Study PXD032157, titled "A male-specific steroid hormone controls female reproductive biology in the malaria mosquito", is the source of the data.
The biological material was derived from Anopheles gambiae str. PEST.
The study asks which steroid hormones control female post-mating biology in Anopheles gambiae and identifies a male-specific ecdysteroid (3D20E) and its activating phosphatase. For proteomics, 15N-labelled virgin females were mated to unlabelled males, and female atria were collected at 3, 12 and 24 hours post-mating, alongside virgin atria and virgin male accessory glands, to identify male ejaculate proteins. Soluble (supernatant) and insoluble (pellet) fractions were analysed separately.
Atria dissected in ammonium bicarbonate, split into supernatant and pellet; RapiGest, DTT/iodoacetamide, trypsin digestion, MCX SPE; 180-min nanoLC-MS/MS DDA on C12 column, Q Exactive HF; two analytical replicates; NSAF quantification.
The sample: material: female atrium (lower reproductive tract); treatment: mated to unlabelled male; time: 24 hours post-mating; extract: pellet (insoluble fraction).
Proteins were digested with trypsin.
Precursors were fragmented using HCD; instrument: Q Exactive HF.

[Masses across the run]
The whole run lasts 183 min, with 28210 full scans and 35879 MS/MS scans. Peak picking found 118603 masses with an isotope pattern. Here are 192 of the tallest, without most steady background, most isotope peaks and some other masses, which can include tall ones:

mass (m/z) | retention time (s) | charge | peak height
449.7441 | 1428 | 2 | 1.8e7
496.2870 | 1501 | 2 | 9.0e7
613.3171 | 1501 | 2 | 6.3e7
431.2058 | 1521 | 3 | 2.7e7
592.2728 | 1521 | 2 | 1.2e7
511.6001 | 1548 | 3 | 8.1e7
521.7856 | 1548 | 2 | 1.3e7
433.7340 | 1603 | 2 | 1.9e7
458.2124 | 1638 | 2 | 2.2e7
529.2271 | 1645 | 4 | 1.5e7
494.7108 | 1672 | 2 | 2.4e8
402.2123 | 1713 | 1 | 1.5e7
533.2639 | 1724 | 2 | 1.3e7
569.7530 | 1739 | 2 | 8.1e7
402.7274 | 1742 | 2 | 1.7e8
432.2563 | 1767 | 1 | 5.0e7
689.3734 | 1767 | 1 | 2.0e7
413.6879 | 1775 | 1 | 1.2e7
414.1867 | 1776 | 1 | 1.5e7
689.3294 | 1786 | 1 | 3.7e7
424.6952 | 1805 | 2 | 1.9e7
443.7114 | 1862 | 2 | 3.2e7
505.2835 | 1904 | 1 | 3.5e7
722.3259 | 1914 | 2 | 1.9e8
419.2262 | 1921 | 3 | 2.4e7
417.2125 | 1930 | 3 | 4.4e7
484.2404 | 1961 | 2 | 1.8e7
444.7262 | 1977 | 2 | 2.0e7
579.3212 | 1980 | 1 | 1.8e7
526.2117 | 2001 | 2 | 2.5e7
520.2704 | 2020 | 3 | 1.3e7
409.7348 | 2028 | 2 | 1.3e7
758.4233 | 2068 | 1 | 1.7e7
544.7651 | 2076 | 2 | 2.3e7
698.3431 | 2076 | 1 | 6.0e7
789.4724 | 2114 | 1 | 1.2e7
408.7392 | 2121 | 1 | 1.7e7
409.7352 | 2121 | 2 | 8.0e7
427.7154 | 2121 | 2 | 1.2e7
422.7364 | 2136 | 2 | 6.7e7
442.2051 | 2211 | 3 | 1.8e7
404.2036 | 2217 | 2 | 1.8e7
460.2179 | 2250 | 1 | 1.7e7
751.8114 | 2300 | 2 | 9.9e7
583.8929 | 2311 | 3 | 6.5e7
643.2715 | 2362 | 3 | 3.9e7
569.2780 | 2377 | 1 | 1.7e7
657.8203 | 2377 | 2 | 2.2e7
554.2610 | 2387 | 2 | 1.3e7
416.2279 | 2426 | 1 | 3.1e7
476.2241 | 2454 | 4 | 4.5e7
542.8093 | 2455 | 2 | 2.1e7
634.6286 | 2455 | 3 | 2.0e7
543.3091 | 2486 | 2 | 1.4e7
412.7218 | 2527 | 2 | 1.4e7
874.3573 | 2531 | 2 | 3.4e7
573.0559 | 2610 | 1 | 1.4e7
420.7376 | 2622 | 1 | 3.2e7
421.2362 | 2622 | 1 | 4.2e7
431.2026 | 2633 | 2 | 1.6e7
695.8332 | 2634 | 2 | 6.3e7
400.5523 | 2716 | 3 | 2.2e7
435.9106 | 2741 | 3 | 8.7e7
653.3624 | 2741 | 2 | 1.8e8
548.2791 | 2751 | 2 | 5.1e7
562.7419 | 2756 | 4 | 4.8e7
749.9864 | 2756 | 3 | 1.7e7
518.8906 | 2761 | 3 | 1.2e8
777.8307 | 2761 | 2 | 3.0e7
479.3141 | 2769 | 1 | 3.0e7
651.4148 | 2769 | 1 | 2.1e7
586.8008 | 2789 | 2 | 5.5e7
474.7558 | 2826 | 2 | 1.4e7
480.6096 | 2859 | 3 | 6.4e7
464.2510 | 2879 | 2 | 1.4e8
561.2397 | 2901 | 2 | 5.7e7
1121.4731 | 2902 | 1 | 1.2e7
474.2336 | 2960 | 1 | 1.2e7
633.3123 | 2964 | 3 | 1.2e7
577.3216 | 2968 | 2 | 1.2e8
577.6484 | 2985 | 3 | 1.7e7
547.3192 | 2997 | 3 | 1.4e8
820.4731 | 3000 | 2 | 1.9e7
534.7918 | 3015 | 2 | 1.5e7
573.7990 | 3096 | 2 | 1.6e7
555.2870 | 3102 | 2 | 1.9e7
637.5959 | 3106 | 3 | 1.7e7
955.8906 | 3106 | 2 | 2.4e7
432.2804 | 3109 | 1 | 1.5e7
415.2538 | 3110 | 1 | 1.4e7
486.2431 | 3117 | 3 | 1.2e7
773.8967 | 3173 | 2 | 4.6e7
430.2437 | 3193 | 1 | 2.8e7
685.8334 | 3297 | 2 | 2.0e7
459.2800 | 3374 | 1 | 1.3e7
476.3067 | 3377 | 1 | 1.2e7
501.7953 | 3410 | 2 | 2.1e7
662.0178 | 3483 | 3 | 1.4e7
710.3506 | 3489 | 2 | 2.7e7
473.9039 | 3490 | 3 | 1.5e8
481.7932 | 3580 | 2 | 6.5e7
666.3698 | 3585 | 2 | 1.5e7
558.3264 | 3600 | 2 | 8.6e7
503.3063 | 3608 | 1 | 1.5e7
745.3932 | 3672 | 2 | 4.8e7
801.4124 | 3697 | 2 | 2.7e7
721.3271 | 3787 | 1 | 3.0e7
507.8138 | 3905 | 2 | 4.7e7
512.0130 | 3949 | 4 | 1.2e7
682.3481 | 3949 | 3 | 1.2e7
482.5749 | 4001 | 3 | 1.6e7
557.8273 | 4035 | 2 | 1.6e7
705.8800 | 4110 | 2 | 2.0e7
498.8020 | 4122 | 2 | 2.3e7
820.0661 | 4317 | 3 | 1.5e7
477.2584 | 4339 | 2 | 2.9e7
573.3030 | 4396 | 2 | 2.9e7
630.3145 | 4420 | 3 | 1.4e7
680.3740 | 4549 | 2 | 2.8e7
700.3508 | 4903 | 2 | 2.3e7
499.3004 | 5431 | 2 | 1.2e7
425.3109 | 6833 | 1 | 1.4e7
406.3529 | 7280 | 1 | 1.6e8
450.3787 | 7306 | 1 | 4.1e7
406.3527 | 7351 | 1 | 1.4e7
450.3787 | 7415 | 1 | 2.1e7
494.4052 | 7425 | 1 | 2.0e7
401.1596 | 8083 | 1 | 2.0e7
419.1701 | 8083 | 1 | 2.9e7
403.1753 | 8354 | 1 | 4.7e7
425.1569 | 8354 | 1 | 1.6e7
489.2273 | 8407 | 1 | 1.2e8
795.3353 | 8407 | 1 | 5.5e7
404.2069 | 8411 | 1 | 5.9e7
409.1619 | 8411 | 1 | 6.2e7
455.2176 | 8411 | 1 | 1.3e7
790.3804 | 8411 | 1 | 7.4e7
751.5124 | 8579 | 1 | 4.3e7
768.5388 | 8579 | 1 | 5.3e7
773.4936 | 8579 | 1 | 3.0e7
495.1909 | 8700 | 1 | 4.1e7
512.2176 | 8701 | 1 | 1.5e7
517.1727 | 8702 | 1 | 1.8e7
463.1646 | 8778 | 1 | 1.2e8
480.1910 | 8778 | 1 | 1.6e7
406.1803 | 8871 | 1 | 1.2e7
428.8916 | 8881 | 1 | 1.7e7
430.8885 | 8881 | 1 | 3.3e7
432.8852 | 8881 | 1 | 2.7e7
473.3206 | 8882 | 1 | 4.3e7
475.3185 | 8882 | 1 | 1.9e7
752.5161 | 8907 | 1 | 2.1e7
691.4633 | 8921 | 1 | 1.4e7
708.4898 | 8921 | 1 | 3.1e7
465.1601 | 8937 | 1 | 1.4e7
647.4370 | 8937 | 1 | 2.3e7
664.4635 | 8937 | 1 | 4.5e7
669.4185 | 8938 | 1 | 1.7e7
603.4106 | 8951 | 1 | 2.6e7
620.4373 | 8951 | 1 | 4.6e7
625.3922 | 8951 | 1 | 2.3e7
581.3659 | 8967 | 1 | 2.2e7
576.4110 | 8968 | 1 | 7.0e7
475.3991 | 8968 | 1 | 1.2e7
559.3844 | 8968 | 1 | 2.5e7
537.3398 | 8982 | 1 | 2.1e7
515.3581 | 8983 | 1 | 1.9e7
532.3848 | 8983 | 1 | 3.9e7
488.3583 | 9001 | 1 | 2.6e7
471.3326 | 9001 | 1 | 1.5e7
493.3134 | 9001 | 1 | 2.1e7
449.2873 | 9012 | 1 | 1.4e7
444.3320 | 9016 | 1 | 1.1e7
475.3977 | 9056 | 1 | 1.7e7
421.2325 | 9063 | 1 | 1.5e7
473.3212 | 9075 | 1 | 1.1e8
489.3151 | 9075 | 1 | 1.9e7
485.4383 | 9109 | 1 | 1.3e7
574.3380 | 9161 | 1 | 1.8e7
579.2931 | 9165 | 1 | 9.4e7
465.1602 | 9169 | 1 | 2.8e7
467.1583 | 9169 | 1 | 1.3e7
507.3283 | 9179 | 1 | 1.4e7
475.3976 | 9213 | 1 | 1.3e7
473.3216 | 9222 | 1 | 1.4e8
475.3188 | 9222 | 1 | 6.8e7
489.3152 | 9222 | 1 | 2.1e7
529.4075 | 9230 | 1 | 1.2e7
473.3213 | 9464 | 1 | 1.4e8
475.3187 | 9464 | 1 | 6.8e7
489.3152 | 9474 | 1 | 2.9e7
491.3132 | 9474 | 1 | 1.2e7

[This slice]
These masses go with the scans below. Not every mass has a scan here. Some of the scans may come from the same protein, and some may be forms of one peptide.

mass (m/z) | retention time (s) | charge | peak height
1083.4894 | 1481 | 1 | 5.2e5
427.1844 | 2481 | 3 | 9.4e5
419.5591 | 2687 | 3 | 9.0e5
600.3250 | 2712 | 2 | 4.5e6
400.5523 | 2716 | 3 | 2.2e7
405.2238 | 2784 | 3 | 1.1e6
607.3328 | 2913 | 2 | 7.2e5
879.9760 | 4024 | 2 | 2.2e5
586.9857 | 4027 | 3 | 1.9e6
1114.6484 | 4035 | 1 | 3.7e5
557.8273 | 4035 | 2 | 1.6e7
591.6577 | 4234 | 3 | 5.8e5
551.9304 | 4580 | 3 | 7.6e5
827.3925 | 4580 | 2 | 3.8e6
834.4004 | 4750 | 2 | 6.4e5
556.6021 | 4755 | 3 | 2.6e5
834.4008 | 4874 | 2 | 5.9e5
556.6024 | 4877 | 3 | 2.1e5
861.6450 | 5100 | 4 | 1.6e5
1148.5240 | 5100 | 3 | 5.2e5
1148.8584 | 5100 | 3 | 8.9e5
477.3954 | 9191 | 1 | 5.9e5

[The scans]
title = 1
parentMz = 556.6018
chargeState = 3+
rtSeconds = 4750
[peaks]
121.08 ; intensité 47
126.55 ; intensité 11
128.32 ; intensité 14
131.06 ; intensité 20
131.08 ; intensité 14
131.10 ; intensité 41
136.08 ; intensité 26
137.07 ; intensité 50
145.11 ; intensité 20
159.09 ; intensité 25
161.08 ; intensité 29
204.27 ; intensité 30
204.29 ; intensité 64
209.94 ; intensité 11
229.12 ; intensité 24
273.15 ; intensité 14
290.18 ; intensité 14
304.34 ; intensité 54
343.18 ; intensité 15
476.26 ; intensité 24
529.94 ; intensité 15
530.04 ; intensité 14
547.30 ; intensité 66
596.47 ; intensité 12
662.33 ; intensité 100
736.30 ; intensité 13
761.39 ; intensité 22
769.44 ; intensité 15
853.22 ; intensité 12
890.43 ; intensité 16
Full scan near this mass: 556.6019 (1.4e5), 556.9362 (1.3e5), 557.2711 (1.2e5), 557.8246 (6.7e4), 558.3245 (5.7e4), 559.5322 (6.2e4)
Sequence: LDLYDSAEVDAWTR(me), 85%
Peak annotations: imm. Y (136.08); imm. W (159.09); b2 (229.12); y2-17 (273.15); y2 (290.18); y3 (476.26); y4 (547.30); y6 (761.39); y7 (890.43)

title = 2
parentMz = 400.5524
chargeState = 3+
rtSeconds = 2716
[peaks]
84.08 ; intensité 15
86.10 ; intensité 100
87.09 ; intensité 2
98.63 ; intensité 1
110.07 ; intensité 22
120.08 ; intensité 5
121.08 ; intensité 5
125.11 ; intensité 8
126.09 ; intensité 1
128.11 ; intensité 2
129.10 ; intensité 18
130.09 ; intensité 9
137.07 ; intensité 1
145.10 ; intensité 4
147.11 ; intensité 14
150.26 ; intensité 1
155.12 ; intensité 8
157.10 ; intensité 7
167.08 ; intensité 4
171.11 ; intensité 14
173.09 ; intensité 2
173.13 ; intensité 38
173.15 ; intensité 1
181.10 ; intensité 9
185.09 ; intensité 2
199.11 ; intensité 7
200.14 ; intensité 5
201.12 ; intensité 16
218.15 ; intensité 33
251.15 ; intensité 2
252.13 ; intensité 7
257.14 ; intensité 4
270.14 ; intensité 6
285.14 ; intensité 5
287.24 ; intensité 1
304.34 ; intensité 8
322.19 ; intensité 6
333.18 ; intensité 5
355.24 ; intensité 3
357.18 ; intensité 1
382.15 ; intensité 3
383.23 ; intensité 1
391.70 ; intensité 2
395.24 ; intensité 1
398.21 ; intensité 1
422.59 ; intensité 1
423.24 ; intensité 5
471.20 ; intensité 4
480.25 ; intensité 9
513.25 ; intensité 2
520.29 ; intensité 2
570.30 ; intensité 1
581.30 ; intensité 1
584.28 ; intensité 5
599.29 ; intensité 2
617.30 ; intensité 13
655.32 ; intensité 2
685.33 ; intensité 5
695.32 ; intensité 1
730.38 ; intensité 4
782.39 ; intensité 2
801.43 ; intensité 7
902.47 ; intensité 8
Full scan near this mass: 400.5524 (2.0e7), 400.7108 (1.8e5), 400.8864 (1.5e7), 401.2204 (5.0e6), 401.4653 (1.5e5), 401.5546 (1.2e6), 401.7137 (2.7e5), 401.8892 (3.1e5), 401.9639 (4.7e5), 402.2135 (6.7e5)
Sequence: LSPTAIHFDAK, 99%
Peak annotations: imm. K-17 (84.08); imm. L/I (86.10); imm. H (110.07); imm. F (120.08); y1-18 (129.10); y1-17 (130.09); int(TA-28) (145.10); y1 (147.11); int(SP-28) (157.10); int(SP-18) (167.08); int(PT-28) (171.11); int(TA) (173.09); a2 (173.13); int(PT-18) (181.10); int(SP) (185.09); int(PT) (199.11); y2-18 (200.14); b2 (201.12); y2 (218.15); int(IH) (251.15); int(PTA-18) (252.13); int(HF-28) (257.14); int(PTA) (270.14); int(HF) (285.14); int(AIH) (322.19); y3 (333.18); int(SPTA) (357.18); int(PTAI) (383.23); int(TAIH) (423.24); int(HFDA) (471.20); y4 (480.25); int(IHFD) (513.25); int(PTAIH) (520.29); y5-18 (599.29); y5 (617.30); y6 (730.38); y7 (801.43); y8 (902.47)

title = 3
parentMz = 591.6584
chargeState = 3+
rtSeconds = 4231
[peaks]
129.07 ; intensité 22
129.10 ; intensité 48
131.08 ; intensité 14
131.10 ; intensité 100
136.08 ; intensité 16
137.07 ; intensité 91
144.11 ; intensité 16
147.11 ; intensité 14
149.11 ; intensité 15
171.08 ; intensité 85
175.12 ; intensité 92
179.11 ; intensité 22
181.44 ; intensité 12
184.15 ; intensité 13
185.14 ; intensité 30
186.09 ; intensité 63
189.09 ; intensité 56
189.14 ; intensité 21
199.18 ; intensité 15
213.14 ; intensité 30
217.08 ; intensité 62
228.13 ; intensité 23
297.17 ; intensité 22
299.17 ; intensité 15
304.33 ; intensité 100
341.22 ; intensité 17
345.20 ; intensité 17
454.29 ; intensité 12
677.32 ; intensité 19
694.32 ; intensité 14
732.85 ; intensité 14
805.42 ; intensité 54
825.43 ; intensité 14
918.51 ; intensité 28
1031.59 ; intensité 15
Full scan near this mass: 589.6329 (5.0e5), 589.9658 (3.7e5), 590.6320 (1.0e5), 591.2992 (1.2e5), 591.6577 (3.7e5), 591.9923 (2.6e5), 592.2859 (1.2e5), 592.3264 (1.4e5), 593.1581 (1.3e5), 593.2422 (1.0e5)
Sequence: TDGQLLNLIKE(me)C(cam)NLK, 40%
Peak annotations: y1-18 (129.10); y1 (147.11); y3-17(2+) (179.11); a2 (189.09); b2 (217.08); int(GQL) (299.17); int(LLN) (341.22); y5 (677.32); y6 (805.42); y7 (918.51); y8 (1031.59)

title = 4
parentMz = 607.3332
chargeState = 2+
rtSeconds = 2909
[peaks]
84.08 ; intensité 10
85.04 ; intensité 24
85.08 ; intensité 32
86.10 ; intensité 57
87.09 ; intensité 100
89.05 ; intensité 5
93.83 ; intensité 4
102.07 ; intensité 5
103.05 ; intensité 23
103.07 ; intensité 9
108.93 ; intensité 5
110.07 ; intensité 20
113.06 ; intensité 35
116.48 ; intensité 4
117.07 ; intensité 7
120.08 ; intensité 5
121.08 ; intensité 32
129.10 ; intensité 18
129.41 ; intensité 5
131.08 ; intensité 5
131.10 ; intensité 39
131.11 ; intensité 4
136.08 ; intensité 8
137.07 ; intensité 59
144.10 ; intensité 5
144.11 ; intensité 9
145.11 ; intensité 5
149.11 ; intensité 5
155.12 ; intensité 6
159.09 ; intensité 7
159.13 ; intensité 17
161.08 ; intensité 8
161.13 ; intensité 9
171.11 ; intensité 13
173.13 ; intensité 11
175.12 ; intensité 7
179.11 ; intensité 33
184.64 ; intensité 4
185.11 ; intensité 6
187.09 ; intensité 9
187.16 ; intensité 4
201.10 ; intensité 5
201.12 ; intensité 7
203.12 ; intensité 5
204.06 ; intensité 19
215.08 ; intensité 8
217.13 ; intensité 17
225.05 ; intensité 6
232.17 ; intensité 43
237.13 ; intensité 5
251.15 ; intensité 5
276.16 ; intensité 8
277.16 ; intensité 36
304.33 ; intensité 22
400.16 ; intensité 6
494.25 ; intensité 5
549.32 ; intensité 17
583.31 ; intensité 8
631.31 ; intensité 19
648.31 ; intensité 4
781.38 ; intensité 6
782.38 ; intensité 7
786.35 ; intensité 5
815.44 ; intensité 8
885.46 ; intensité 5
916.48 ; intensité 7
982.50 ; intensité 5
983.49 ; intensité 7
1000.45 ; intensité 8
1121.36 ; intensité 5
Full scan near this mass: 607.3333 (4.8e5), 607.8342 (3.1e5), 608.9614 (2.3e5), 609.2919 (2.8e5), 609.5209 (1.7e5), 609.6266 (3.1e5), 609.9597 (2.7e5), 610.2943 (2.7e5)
Sequence: none found

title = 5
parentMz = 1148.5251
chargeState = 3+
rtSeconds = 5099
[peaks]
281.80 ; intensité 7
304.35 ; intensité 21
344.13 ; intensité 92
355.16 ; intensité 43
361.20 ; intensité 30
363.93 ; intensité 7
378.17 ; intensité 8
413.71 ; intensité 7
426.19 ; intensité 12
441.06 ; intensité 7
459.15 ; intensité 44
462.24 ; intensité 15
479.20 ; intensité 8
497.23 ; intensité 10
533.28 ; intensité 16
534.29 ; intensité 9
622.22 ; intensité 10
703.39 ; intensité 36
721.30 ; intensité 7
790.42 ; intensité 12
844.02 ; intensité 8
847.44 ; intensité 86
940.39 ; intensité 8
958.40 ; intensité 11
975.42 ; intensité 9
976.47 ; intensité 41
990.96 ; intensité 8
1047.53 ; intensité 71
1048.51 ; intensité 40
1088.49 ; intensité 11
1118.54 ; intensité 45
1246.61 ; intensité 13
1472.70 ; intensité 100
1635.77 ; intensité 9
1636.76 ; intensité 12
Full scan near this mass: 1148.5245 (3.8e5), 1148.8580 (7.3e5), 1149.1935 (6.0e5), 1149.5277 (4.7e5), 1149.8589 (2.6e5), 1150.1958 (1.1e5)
Sequence: TLANEGC(cam)TQIYVDPMDYPEQAAEGSGLATWR, 90%
Peak annotations: int(DPM) (344.13); int(PEQ) (355.16); y2 (361.20); int(YVD) (378.17); int(PEQA) (426.19); int(DPMD) (459.15); y3 (462.24); int(PEQAA) (497.23); y4 (533.28); y6 (703.39); y7 (790.42); y8 (847.44); b9-17 (958.40); b9 (975.42); y9 (976.47); y10 (1047.53); b10 (1088.49); y11 (1118.54); y12 (1246.61); y14 (1472.70); y15 (1635.77); y15 M+1 (1636.76)

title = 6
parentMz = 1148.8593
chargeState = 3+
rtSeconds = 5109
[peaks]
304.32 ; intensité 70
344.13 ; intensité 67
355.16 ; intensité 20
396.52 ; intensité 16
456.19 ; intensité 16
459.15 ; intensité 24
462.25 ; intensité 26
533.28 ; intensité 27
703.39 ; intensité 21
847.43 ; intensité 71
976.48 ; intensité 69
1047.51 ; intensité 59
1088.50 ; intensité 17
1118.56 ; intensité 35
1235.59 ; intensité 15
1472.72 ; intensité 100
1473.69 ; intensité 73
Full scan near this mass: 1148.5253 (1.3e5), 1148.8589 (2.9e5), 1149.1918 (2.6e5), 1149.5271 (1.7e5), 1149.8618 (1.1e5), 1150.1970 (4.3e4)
Sequence: TLANEGC(cam)TQIYVDPMDYPEQAAEGSGLATWR as its M+1 isotope, 90%
Peak annotations: int(DPM) (344.13); int(PEQ) (355.16); int(DPMD) (459.15); y3 (462.25); y4 (533.28); y6 (703.39); y8 (847.43); y9 (976.48); y10 (1047.51); b10 (1088.50); y11 (1118.56); y14 (1472.72)

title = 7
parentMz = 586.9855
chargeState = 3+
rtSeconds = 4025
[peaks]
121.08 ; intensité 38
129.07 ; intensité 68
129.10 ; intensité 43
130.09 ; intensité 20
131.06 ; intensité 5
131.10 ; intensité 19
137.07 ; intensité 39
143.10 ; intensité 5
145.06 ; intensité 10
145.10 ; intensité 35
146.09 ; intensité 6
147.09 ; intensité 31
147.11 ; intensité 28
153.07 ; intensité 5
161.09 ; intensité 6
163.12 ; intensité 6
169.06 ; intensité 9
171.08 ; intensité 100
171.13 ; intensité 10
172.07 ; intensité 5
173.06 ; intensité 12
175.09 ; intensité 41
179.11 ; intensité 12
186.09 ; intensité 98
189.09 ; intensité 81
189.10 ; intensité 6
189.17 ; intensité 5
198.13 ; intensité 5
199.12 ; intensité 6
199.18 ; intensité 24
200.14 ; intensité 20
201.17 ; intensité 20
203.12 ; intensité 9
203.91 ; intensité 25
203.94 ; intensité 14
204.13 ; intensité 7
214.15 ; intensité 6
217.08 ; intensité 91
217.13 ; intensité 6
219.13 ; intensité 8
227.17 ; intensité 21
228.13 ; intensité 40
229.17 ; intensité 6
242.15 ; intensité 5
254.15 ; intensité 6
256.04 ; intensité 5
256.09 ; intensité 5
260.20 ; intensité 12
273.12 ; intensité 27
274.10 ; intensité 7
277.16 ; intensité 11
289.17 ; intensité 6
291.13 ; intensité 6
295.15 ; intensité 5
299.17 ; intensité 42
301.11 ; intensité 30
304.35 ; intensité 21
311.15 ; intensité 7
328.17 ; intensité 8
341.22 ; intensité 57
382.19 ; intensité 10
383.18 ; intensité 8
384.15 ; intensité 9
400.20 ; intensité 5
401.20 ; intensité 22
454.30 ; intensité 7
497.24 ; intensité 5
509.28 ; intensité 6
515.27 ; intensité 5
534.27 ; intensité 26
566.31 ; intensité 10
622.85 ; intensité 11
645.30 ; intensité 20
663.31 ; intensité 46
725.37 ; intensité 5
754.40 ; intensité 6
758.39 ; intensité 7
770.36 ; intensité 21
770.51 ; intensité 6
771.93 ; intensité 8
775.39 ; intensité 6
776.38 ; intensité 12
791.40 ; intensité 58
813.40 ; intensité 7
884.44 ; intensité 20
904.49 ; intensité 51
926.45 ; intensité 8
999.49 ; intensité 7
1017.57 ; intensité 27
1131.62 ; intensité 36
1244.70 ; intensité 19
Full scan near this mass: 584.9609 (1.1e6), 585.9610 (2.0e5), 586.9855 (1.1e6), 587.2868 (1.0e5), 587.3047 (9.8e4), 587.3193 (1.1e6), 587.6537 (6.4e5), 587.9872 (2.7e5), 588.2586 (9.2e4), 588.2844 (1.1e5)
Sequence: TDGQLLNLIKEC(cam)NLK, 99%
Peak annotations: y1-18 (129.10); y1-17 (130.09); y1 (147.11); y3-17(2+) (179.11); a2 (189.09); b2 (217.08); b3-18 (256.09); y2 (260.20); b3 (274.10); int(GQL) (299.17); int(DGQ) (301.11); int(LLN) (341.22); b4-18 (384.15); int(LLNL) (454.30); b5-18 (497.24); y8(2+) (509.28); y4 (534.27); y9(2+) (566.31); y10(2+) (622.85); y5-18 (645.30); y5 (663.31); y13(2+) (771.93); y6 (791.40); y7 (904.49); y8 (1017.57); y9 (1131.62); y10 (1244.70)

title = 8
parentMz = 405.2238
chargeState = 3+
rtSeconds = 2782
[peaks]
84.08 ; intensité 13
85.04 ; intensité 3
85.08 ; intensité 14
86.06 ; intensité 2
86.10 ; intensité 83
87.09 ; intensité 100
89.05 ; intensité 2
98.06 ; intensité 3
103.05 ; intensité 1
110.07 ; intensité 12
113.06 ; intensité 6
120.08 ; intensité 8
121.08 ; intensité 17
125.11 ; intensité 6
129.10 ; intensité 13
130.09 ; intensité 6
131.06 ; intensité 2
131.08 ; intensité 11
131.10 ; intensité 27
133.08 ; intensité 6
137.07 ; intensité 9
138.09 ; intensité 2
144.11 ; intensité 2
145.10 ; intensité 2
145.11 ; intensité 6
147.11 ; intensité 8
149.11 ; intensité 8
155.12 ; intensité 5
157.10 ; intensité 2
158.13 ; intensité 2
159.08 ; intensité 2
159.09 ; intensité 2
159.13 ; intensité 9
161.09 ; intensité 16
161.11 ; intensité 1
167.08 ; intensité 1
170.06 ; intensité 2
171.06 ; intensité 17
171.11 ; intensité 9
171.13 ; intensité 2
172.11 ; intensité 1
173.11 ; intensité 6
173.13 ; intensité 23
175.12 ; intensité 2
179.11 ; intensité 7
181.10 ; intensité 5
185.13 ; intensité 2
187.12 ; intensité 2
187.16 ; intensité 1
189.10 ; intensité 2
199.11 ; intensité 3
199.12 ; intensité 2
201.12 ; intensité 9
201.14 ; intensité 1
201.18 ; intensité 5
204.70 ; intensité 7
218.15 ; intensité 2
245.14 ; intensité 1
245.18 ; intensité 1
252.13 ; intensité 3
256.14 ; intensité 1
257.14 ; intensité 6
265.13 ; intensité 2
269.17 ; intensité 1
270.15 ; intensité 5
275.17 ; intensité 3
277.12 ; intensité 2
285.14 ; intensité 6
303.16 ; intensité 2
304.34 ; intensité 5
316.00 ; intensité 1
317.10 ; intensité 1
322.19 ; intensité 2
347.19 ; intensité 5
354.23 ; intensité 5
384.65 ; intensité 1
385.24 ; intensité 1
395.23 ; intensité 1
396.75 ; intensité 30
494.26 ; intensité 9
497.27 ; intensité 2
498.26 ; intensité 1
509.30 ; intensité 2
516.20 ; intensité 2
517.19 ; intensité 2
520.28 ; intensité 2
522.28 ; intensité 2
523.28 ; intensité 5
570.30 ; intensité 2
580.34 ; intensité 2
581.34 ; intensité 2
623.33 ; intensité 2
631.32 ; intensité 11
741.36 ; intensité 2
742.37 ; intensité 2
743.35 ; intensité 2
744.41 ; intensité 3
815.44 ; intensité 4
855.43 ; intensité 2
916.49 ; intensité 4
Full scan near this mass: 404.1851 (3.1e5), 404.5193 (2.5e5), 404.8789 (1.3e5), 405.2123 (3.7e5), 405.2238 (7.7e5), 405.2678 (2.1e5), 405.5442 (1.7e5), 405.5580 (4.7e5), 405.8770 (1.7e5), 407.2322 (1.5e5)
Sequence: no peptide assigned

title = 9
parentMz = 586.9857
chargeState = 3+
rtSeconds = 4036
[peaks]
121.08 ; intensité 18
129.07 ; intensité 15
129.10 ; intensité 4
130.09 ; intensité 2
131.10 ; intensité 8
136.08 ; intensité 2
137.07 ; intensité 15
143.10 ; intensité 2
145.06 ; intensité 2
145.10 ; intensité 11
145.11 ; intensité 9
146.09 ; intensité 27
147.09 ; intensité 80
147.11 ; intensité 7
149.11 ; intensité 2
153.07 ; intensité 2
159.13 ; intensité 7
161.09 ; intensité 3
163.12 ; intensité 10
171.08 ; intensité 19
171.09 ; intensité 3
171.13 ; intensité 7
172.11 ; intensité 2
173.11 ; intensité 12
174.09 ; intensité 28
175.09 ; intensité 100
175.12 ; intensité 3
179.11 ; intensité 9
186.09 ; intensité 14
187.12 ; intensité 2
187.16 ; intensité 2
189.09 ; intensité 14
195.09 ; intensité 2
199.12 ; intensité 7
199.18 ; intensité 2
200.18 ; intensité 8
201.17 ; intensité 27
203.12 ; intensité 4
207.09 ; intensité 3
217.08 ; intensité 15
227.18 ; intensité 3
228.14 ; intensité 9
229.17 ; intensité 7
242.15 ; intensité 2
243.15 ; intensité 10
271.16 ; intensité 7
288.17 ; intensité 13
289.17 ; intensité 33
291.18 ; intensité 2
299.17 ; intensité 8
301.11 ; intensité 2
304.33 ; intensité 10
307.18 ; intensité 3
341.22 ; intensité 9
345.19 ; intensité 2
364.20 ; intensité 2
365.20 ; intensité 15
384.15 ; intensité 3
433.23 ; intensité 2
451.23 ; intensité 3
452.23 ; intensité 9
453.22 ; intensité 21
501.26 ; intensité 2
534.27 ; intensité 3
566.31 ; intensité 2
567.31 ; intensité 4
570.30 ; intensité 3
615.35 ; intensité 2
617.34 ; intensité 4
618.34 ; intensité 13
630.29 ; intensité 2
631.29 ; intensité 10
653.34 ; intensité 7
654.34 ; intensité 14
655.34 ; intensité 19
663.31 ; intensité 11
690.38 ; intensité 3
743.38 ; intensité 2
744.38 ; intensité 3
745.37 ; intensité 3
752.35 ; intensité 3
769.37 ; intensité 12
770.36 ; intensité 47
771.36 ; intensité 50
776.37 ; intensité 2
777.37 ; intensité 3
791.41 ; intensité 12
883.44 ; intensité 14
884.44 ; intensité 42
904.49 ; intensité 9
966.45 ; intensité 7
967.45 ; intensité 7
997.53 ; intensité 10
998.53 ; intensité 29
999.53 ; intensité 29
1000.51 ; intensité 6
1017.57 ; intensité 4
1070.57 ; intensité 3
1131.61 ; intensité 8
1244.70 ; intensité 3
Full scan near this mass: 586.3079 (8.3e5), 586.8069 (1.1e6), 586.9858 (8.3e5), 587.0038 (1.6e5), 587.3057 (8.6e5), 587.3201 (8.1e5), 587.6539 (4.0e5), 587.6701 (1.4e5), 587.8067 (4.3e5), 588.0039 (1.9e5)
The same precursor as scan 7 and at about the same time. The peaks in common include scan 7's y4, y5, y6, y7, y8, y9, y9(2+) and y10.
Sequence: TDGQLLNLIKEC(cam)NLK, 90%
Peak annotations: y1-18 (129.10); y1-17 (130.09); y1 (147.11); y3-17(2+) (179.11); a2 (189.09); b2 (217.08); b4-18 (384.15); y4 (534.27); y9(2+) (566.31); y5 (663.31); y6 (791.41); y7 (904.49); y8 (1017.57); y9 (1131.61); y10 (1244.70)

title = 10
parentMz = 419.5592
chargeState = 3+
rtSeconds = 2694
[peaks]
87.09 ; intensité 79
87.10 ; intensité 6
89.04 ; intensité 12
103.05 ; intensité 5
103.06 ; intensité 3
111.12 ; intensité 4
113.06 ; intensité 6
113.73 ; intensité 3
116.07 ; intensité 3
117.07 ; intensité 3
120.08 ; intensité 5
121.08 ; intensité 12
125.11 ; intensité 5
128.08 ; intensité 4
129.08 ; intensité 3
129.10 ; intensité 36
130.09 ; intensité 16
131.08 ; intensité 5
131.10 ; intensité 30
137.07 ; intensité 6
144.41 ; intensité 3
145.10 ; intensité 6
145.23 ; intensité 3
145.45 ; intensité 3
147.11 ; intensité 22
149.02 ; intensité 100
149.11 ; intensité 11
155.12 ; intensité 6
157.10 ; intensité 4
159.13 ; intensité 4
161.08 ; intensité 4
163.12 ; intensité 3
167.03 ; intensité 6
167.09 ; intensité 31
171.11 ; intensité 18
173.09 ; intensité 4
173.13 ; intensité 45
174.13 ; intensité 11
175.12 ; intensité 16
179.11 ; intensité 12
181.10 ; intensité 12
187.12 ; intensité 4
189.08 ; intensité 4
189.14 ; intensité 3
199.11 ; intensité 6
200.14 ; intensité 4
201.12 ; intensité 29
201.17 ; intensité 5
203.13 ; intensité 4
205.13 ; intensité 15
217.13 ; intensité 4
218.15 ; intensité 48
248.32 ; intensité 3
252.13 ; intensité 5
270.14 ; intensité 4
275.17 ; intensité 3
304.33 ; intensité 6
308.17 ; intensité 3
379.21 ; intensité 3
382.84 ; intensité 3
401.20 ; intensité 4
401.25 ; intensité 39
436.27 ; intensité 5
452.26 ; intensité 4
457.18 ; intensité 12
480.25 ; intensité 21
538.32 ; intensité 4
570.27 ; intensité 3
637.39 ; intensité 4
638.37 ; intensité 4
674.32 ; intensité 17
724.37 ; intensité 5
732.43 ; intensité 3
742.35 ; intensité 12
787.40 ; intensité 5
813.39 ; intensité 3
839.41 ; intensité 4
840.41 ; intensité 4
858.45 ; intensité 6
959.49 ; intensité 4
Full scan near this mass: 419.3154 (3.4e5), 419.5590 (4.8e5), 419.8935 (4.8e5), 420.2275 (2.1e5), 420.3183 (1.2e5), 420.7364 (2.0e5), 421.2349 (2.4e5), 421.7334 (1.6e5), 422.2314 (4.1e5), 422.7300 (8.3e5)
Against scan 2, the neutral mass is about 57.02 Da heavier. Shared peaks include scan 2's b2, y1, y2 and y4. Shifted by that mass: scan 2's y5 to 674.32, y6 to 787.40, y7 to 858.45, y8 to 959.49.
Sequence: LSPTAIH(cam)FDAK, 65%; else LSPTAIHFD(cam)AK, 5%
Positional isomers that this scan does not fully resolve.
Peak annotations (best match): imm. F (120.08); y1-18 (129.10); y1-17 (130.09); y1 (147.11); y3(2+) (167.09); a2 (173.13); y2-18 (200.14); b2 (201.12); y2 (218.15); int(PTA-18) (252.13); int(PTA) (270.14); int(AIH(cam)) (379.21); b5-18 (452.26); int(H(cam)FD) (457.18); y4 (480.25); int(IH(cam)FD) (570.27); y5 (674.32); y6 (787.40); y7 (858.45); y8 (959.49)

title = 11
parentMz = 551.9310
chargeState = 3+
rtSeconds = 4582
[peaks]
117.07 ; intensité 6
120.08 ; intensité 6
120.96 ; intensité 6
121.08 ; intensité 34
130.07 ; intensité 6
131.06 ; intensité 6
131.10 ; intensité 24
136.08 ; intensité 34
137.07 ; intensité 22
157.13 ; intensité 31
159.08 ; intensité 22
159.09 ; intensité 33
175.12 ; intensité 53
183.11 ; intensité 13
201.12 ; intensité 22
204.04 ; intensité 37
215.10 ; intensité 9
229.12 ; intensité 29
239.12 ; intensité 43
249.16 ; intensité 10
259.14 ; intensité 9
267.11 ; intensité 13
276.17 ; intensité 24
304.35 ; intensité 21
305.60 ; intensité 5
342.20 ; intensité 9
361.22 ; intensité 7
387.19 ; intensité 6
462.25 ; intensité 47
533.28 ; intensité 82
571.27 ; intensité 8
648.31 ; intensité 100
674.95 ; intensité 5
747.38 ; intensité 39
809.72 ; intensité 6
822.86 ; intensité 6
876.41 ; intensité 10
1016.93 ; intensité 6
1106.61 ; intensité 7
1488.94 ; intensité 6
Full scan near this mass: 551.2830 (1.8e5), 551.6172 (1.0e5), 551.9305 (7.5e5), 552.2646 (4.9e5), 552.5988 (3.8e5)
Relative to scan 1, this peptide measures about 14.01 Da lighter. Recurring here: scan 1's b2. Moved by the same mass: scan 1's y2 to 276.17, y3 to 462.25, y4 to 533.28, y6 to 747.38, y7 to 876.41.
Sequence: LDLYDSAEVDAWTR, 99%
Peak annotations: imm. Y (136.08); int(SA) (159.08); imm. W (159.09); y1 (175.12); a2 (201.12); int(VD) (215.10); b2 (229.12); y2-17 (259.14); y2 (276.17); b3 (342.20); y3 (462.25); y4 (533.28); y5 (648.31); y6 (747.38); y7 (876.41)

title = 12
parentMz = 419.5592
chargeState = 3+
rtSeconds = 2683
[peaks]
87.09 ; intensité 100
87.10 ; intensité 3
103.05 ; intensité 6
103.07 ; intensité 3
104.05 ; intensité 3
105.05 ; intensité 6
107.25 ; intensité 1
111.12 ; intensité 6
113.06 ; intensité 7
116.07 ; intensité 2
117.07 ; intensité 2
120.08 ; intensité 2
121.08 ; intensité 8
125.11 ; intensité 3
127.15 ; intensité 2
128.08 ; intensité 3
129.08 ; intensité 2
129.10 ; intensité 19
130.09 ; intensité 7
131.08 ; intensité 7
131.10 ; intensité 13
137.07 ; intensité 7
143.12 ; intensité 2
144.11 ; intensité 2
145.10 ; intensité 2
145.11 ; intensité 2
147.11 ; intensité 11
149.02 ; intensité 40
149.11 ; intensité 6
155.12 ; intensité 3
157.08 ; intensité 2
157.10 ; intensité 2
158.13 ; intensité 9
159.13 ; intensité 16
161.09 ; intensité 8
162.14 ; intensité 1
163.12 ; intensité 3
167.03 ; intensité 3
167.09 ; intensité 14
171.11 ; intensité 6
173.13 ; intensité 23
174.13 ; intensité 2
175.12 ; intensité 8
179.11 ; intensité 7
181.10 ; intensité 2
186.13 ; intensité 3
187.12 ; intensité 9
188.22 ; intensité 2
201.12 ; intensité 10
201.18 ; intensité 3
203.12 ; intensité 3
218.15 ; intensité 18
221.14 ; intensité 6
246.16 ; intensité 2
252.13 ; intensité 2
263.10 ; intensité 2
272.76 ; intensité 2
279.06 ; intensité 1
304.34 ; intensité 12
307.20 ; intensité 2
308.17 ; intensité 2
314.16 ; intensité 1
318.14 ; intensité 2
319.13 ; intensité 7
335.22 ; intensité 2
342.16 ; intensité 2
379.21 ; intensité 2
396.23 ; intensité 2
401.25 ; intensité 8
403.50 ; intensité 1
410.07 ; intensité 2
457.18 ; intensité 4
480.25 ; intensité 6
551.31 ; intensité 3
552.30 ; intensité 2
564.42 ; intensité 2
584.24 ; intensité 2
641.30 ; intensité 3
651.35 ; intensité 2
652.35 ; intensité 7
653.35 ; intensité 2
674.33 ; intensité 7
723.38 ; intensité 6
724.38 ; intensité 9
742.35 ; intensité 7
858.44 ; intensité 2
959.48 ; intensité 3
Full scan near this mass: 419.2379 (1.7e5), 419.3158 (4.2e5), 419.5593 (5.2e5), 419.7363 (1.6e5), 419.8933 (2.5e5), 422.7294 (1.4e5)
Compared with scan 2, the neutral mass is about 57.02 Da heavier. Recurring here: that scan's b2, y1, y2 and y4. Moved by the same mass: scan 2's y5 to 674.33, y7 to 858.44, y8 to 959.48.
Sequence: LSPTAIH(cam)FDAK, 60%; else LSPTAIHFD(cam)AK, 10%
Positional isomers that this scan does not fully resolve.
Peak annotations (best match): imm. F (120.08); y1-18 (129.10); y1-17 (130.09); y1 (147.11); y3(2+) (167.09); a2 (173.13); b2 (201.12); y2 (218.15); y4 (480.25); y5 (674.33); y7 (858.44); y8 (959.48)

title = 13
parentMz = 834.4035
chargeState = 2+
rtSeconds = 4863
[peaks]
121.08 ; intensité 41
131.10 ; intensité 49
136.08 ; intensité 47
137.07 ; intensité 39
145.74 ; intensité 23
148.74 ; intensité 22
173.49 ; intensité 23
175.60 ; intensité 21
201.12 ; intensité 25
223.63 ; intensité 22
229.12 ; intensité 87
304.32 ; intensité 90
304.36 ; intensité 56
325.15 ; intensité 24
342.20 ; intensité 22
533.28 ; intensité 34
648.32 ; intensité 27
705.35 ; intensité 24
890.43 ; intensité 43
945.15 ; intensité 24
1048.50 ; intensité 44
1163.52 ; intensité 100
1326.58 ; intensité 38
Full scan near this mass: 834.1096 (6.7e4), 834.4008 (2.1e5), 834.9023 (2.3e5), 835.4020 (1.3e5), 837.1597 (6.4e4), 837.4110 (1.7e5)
Relative to scan 11, this peptide measures about 14.02 Da heavier. Recurring here: that scan's b2, b3, y4 and y5. Moved by the same mass: scan 11's y7 to 890.43.
Sequence: LDLYDSAE(me)VDAWTR, 85%
Peak annotations: imm. Y (136.08); a2 (201.12); b2 (229.12); b3 (342.20); y4 (533.28); y5 (648.32); y7 (890.43); y9 (1048.50); y10 (1163.52); y11 (1326.58)

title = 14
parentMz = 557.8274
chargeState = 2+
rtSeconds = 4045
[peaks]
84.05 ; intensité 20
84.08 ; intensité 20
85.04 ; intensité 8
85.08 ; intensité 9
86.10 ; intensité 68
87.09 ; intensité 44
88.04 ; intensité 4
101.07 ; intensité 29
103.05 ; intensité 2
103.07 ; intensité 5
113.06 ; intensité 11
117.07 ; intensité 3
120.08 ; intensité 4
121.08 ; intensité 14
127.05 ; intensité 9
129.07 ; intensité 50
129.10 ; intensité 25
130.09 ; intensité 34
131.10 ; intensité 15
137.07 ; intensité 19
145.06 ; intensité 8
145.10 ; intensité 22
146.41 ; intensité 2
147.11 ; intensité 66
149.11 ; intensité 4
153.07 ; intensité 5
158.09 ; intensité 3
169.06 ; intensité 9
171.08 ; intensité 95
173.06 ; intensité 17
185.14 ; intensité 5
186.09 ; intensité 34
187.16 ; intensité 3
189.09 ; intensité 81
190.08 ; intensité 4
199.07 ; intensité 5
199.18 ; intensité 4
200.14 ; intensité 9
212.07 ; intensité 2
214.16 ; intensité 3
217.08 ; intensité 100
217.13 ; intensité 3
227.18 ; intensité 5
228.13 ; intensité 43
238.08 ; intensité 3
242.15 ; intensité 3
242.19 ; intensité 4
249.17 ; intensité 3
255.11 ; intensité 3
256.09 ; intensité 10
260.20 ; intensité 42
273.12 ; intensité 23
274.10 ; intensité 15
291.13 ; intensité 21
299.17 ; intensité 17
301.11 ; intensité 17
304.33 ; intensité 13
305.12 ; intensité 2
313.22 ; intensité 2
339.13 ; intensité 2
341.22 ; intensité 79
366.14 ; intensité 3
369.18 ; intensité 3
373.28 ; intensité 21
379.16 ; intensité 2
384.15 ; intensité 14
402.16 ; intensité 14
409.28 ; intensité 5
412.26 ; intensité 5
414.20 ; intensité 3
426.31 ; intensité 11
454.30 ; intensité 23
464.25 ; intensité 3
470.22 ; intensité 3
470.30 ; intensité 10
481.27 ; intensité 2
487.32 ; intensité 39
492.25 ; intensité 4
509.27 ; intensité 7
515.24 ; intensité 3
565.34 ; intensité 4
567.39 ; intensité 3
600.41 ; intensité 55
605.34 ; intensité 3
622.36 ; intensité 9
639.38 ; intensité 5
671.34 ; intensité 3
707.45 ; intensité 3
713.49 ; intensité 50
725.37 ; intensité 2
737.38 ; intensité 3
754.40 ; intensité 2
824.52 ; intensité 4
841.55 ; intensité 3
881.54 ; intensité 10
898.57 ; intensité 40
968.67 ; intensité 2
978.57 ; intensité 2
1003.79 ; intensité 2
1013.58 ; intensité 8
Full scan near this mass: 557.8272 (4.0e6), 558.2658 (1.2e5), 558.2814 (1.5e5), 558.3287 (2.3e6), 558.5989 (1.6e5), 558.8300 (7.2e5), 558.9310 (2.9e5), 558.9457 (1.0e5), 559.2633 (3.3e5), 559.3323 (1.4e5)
Compared with scan 7, this peptide measures about 644.29 Da lighter. Recurring here: scan 7's b2, b3, y1 and y2. Shifted by that mass: that scan's y8 to 373.28 (y3 here), y9 to 487.32 (y4 here), y10 to 600.41 (y5 here).
Sequence: TDGQLLNLIK, 99%
Peak annotations: imm. Q-17 (84.05); imm. K-17 (84.08); imm. L/I (86.10); imm. D (88.04); imm. Q (101.07); y1-18 (129.10); y1-17 (130.09); int(DG-28) (145.06); y1 (147.11); int(GQ-28) (158.09); int(DG) (173.06); int(GQ) (186.09); a2 (189.09); b2-18 (199.07); int(LL-28) (199.18); int(LN-28) (200.14); int(QL-28) (214.16); b2 (217.08); int(LL) (227.18); int(LN) (228.13); int(QL) (242.15); y2-18 (242.19); b3-18 (256.09); y2 (260.20); b3 (274.10); int(GQL) (299.17); int(DGQ) (301.11); int(LLN) (341.22); y3 (373.28); b4-18 (384.15); b4 (402.16); int(DGQL) (414.20); int(LLNL) (454.30); y4-17 (470.30); y4 (487.32); b5 (515.24); y5 (600.41); y6 (713.49); y7-17 (824.52); y7 (841.55); y8-17 (881.54); y8 (898.57)

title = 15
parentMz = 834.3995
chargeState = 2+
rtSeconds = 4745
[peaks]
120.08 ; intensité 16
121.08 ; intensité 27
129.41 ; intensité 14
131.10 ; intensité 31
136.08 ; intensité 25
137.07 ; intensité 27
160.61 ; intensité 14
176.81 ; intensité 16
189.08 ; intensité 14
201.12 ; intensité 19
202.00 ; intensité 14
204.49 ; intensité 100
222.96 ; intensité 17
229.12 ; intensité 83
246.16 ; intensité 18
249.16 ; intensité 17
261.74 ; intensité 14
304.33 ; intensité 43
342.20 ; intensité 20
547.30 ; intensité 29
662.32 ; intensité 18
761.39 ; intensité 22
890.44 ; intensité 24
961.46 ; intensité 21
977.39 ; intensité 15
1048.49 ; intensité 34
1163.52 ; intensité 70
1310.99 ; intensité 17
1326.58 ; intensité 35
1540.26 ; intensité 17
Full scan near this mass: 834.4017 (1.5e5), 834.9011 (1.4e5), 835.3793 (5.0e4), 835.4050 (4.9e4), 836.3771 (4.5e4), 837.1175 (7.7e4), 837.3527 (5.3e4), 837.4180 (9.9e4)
Same neutral mass as scan 1, in a different charge state and at about the same time. The peaks in common include that scan's b2, y4, y6 and y7.
Sequence: LDLYDSAEVDAWTR(me), 65%; else LDLYDSAEVD(me)AWTR, 20%
Positional isomers that this scan does not fully resolve.
Peak annotations (best match): imm. Y (136.08); a2 (201.12); b2 (229.12); b3 (342.20); y4 (547.30); y5 (662.32); y6 (761.39); y7 (890.44); y8 (961.46); y9 (1048.49); y10 (1163.52); y11 (1326.58)

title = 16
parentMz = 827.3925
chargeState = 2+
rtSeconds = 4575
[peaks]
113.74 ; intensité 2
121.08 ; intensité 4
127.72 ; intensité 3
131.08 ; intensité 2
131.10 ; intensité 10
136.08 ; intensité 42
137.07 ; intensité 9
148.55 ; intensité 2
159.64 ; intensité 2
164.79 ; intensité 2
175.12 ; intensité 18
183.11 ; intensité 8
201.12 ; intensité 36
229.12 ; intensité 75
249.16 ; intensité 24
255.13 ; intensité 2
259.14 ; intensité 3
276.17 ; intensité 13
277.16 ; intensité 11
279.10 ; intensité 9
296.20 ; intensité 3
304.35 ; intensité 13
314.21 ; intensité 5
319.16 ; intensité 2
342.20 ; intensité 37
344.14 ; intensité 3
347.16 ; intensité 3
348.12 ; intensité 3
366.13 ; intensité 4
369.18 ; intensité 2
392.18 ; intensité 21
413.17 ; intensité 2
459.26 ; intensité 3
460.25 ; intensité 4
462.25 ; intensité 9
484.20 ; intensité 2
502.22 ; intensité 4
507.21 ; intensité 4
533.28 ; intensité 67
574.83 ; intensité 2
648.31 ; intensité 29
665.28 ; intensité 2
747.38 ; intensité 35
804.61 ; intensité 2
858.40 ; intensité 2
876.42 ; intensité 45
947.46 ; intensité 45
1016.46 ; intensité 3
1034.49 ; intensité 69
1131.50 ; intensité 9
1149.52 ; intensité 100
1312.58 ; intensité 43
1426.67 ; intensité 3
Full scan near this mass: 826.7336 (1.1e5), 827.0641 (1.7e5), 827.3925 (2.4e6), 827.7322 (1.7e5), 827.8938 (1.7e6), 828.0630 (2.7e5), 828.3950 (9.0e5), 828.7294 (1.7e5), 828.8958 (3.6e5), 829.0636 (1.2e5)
Same neutral mass as scan 11, in a different charge state and at about the same time. The peaks in common include scan 11's b3, y1, y2, y3, y4, y5, y6 and y7.
Sequence: LDLYDSAEVDAWTR, 99%
Peak annotations: imm. Y (136.08); y1 (175.12); a2 (201.12); b2 (229.12); int(LY-28) (249.16); y2-17 (259.14); y2 (276.17); int(LY) (277.16); int(YD) (279.10); a3 (314.21); b3 (342.20); int(EVD) (344.14); int(YDS-18) (348.12); int(YDS) (366.13); int(DLY) (392.18); y3 (462.25); int(DLYD) (507.21); y4 (533.28); y5 (648.31); y6 (747.38); y7-18 (858.40); y7 (876.42); y8 (947.46); y9 (1034.49); y10-18 (1131.50); y10 (1149.52); y11 (1312.58)

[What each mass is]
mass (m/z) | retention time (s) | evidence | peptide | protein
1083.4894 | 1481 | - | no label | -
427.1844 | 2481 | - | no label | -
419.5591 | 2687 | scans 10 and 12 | LSPTAIH(cam)FDAK (uncertain) | Cytosol aminopeptidase (A0A1S4GWM4), if the peptide is right
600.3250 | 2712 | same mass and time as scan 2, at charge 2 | LSPTAIHFDAK | Cytosol aminopeptidase (A0A1S4GWM4)
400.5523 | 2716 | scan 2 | LSPTAIHFDAK | Cytosol aminopeptidase (A0A1S4GWM4)
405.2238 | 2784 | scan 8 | no label | -
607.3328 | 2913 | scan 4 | no label | -
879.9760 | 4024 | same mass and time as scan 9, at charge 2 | TDGQLLNLIKEC(cam)NLK | Cytosol aminopeptidase (A0A1S4GWM4)
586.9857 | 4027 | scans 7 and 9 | TDGQLLNLIKEC(cam)NLK | Cytosol aminopeptidase (A0A1S4GWM4)
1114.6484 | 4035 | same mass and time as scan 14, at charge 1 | TDGQLLNLIK | Cytosol aminopeptidase (A0A1S4GWM4)
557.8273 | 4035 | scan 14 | TDGQLLNLIK | Cytosol aminopeptidase (A0A1S4GWM4)
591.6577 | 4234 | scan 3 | TDGQLLNLIKE(me)C(cam)NLK (only a guess) | Cytosol aminopeptidase (A0A1S4GWM4), if the peptide is right
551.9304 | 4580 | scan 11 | LDLYDSAEVDAWTR | Cytosol aminopeptidase (A0A1S4GWM4)
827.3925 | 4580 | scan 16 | LDLYDSAEVDAWTR | Cytosol aminopeptidase (A0A1S4GWM4)
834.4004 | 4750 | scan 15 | LDLYDSAEVDAWTR(me) (site uncertain) | Cytosol aminopeptidase (A0A1S4GWM4)
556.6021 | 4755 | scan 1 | LDLYDSAEVDAWTR(me) | Cytosol aminopeptidase (A0A1S4GWM4)
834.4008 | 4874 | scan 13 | LDLYDSAE(me)VDAWTR | Cytosol aminopeptidase (A0A1S4GWM4)
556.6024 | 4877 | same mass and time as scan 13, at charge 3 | LDLYDSAE(me)VDAWTR | Cytosol aminopeptidase (A0A1S4GWM4)
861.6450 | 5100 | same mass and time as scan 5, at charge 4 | TLANEGC(cam)TQIYVDPMDYPEQAAEGSGLATWR | Cytosol aminopeptidase (A0A1S4GWM4)
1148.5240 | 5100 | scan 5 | TLANEGC(cam)TQIYVDPMDYPEQAAEGSGLATWR | Cytosol aminopeptidase (A0A1S4GWM4)
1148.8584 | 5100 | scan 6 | TLANEGC(cam)TQIYVDPMDYPEQAAEGSGLATWR as its M+1 isotope | Cytosol aminopeptidase (A0A1S4GWM4)
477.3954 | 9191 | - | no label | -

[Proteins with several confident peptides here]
- Scans 1, 2, 5, 6, 7, 9, 11, 13, 14, 15 and 16: 5 peptides of Cytosol aminopeptidase (A0A1S4GWM4). These scans cover residues 53-78, 132-162 and 178-191 of its 532 residues. Scans 3, 10 and 12 may belong here too.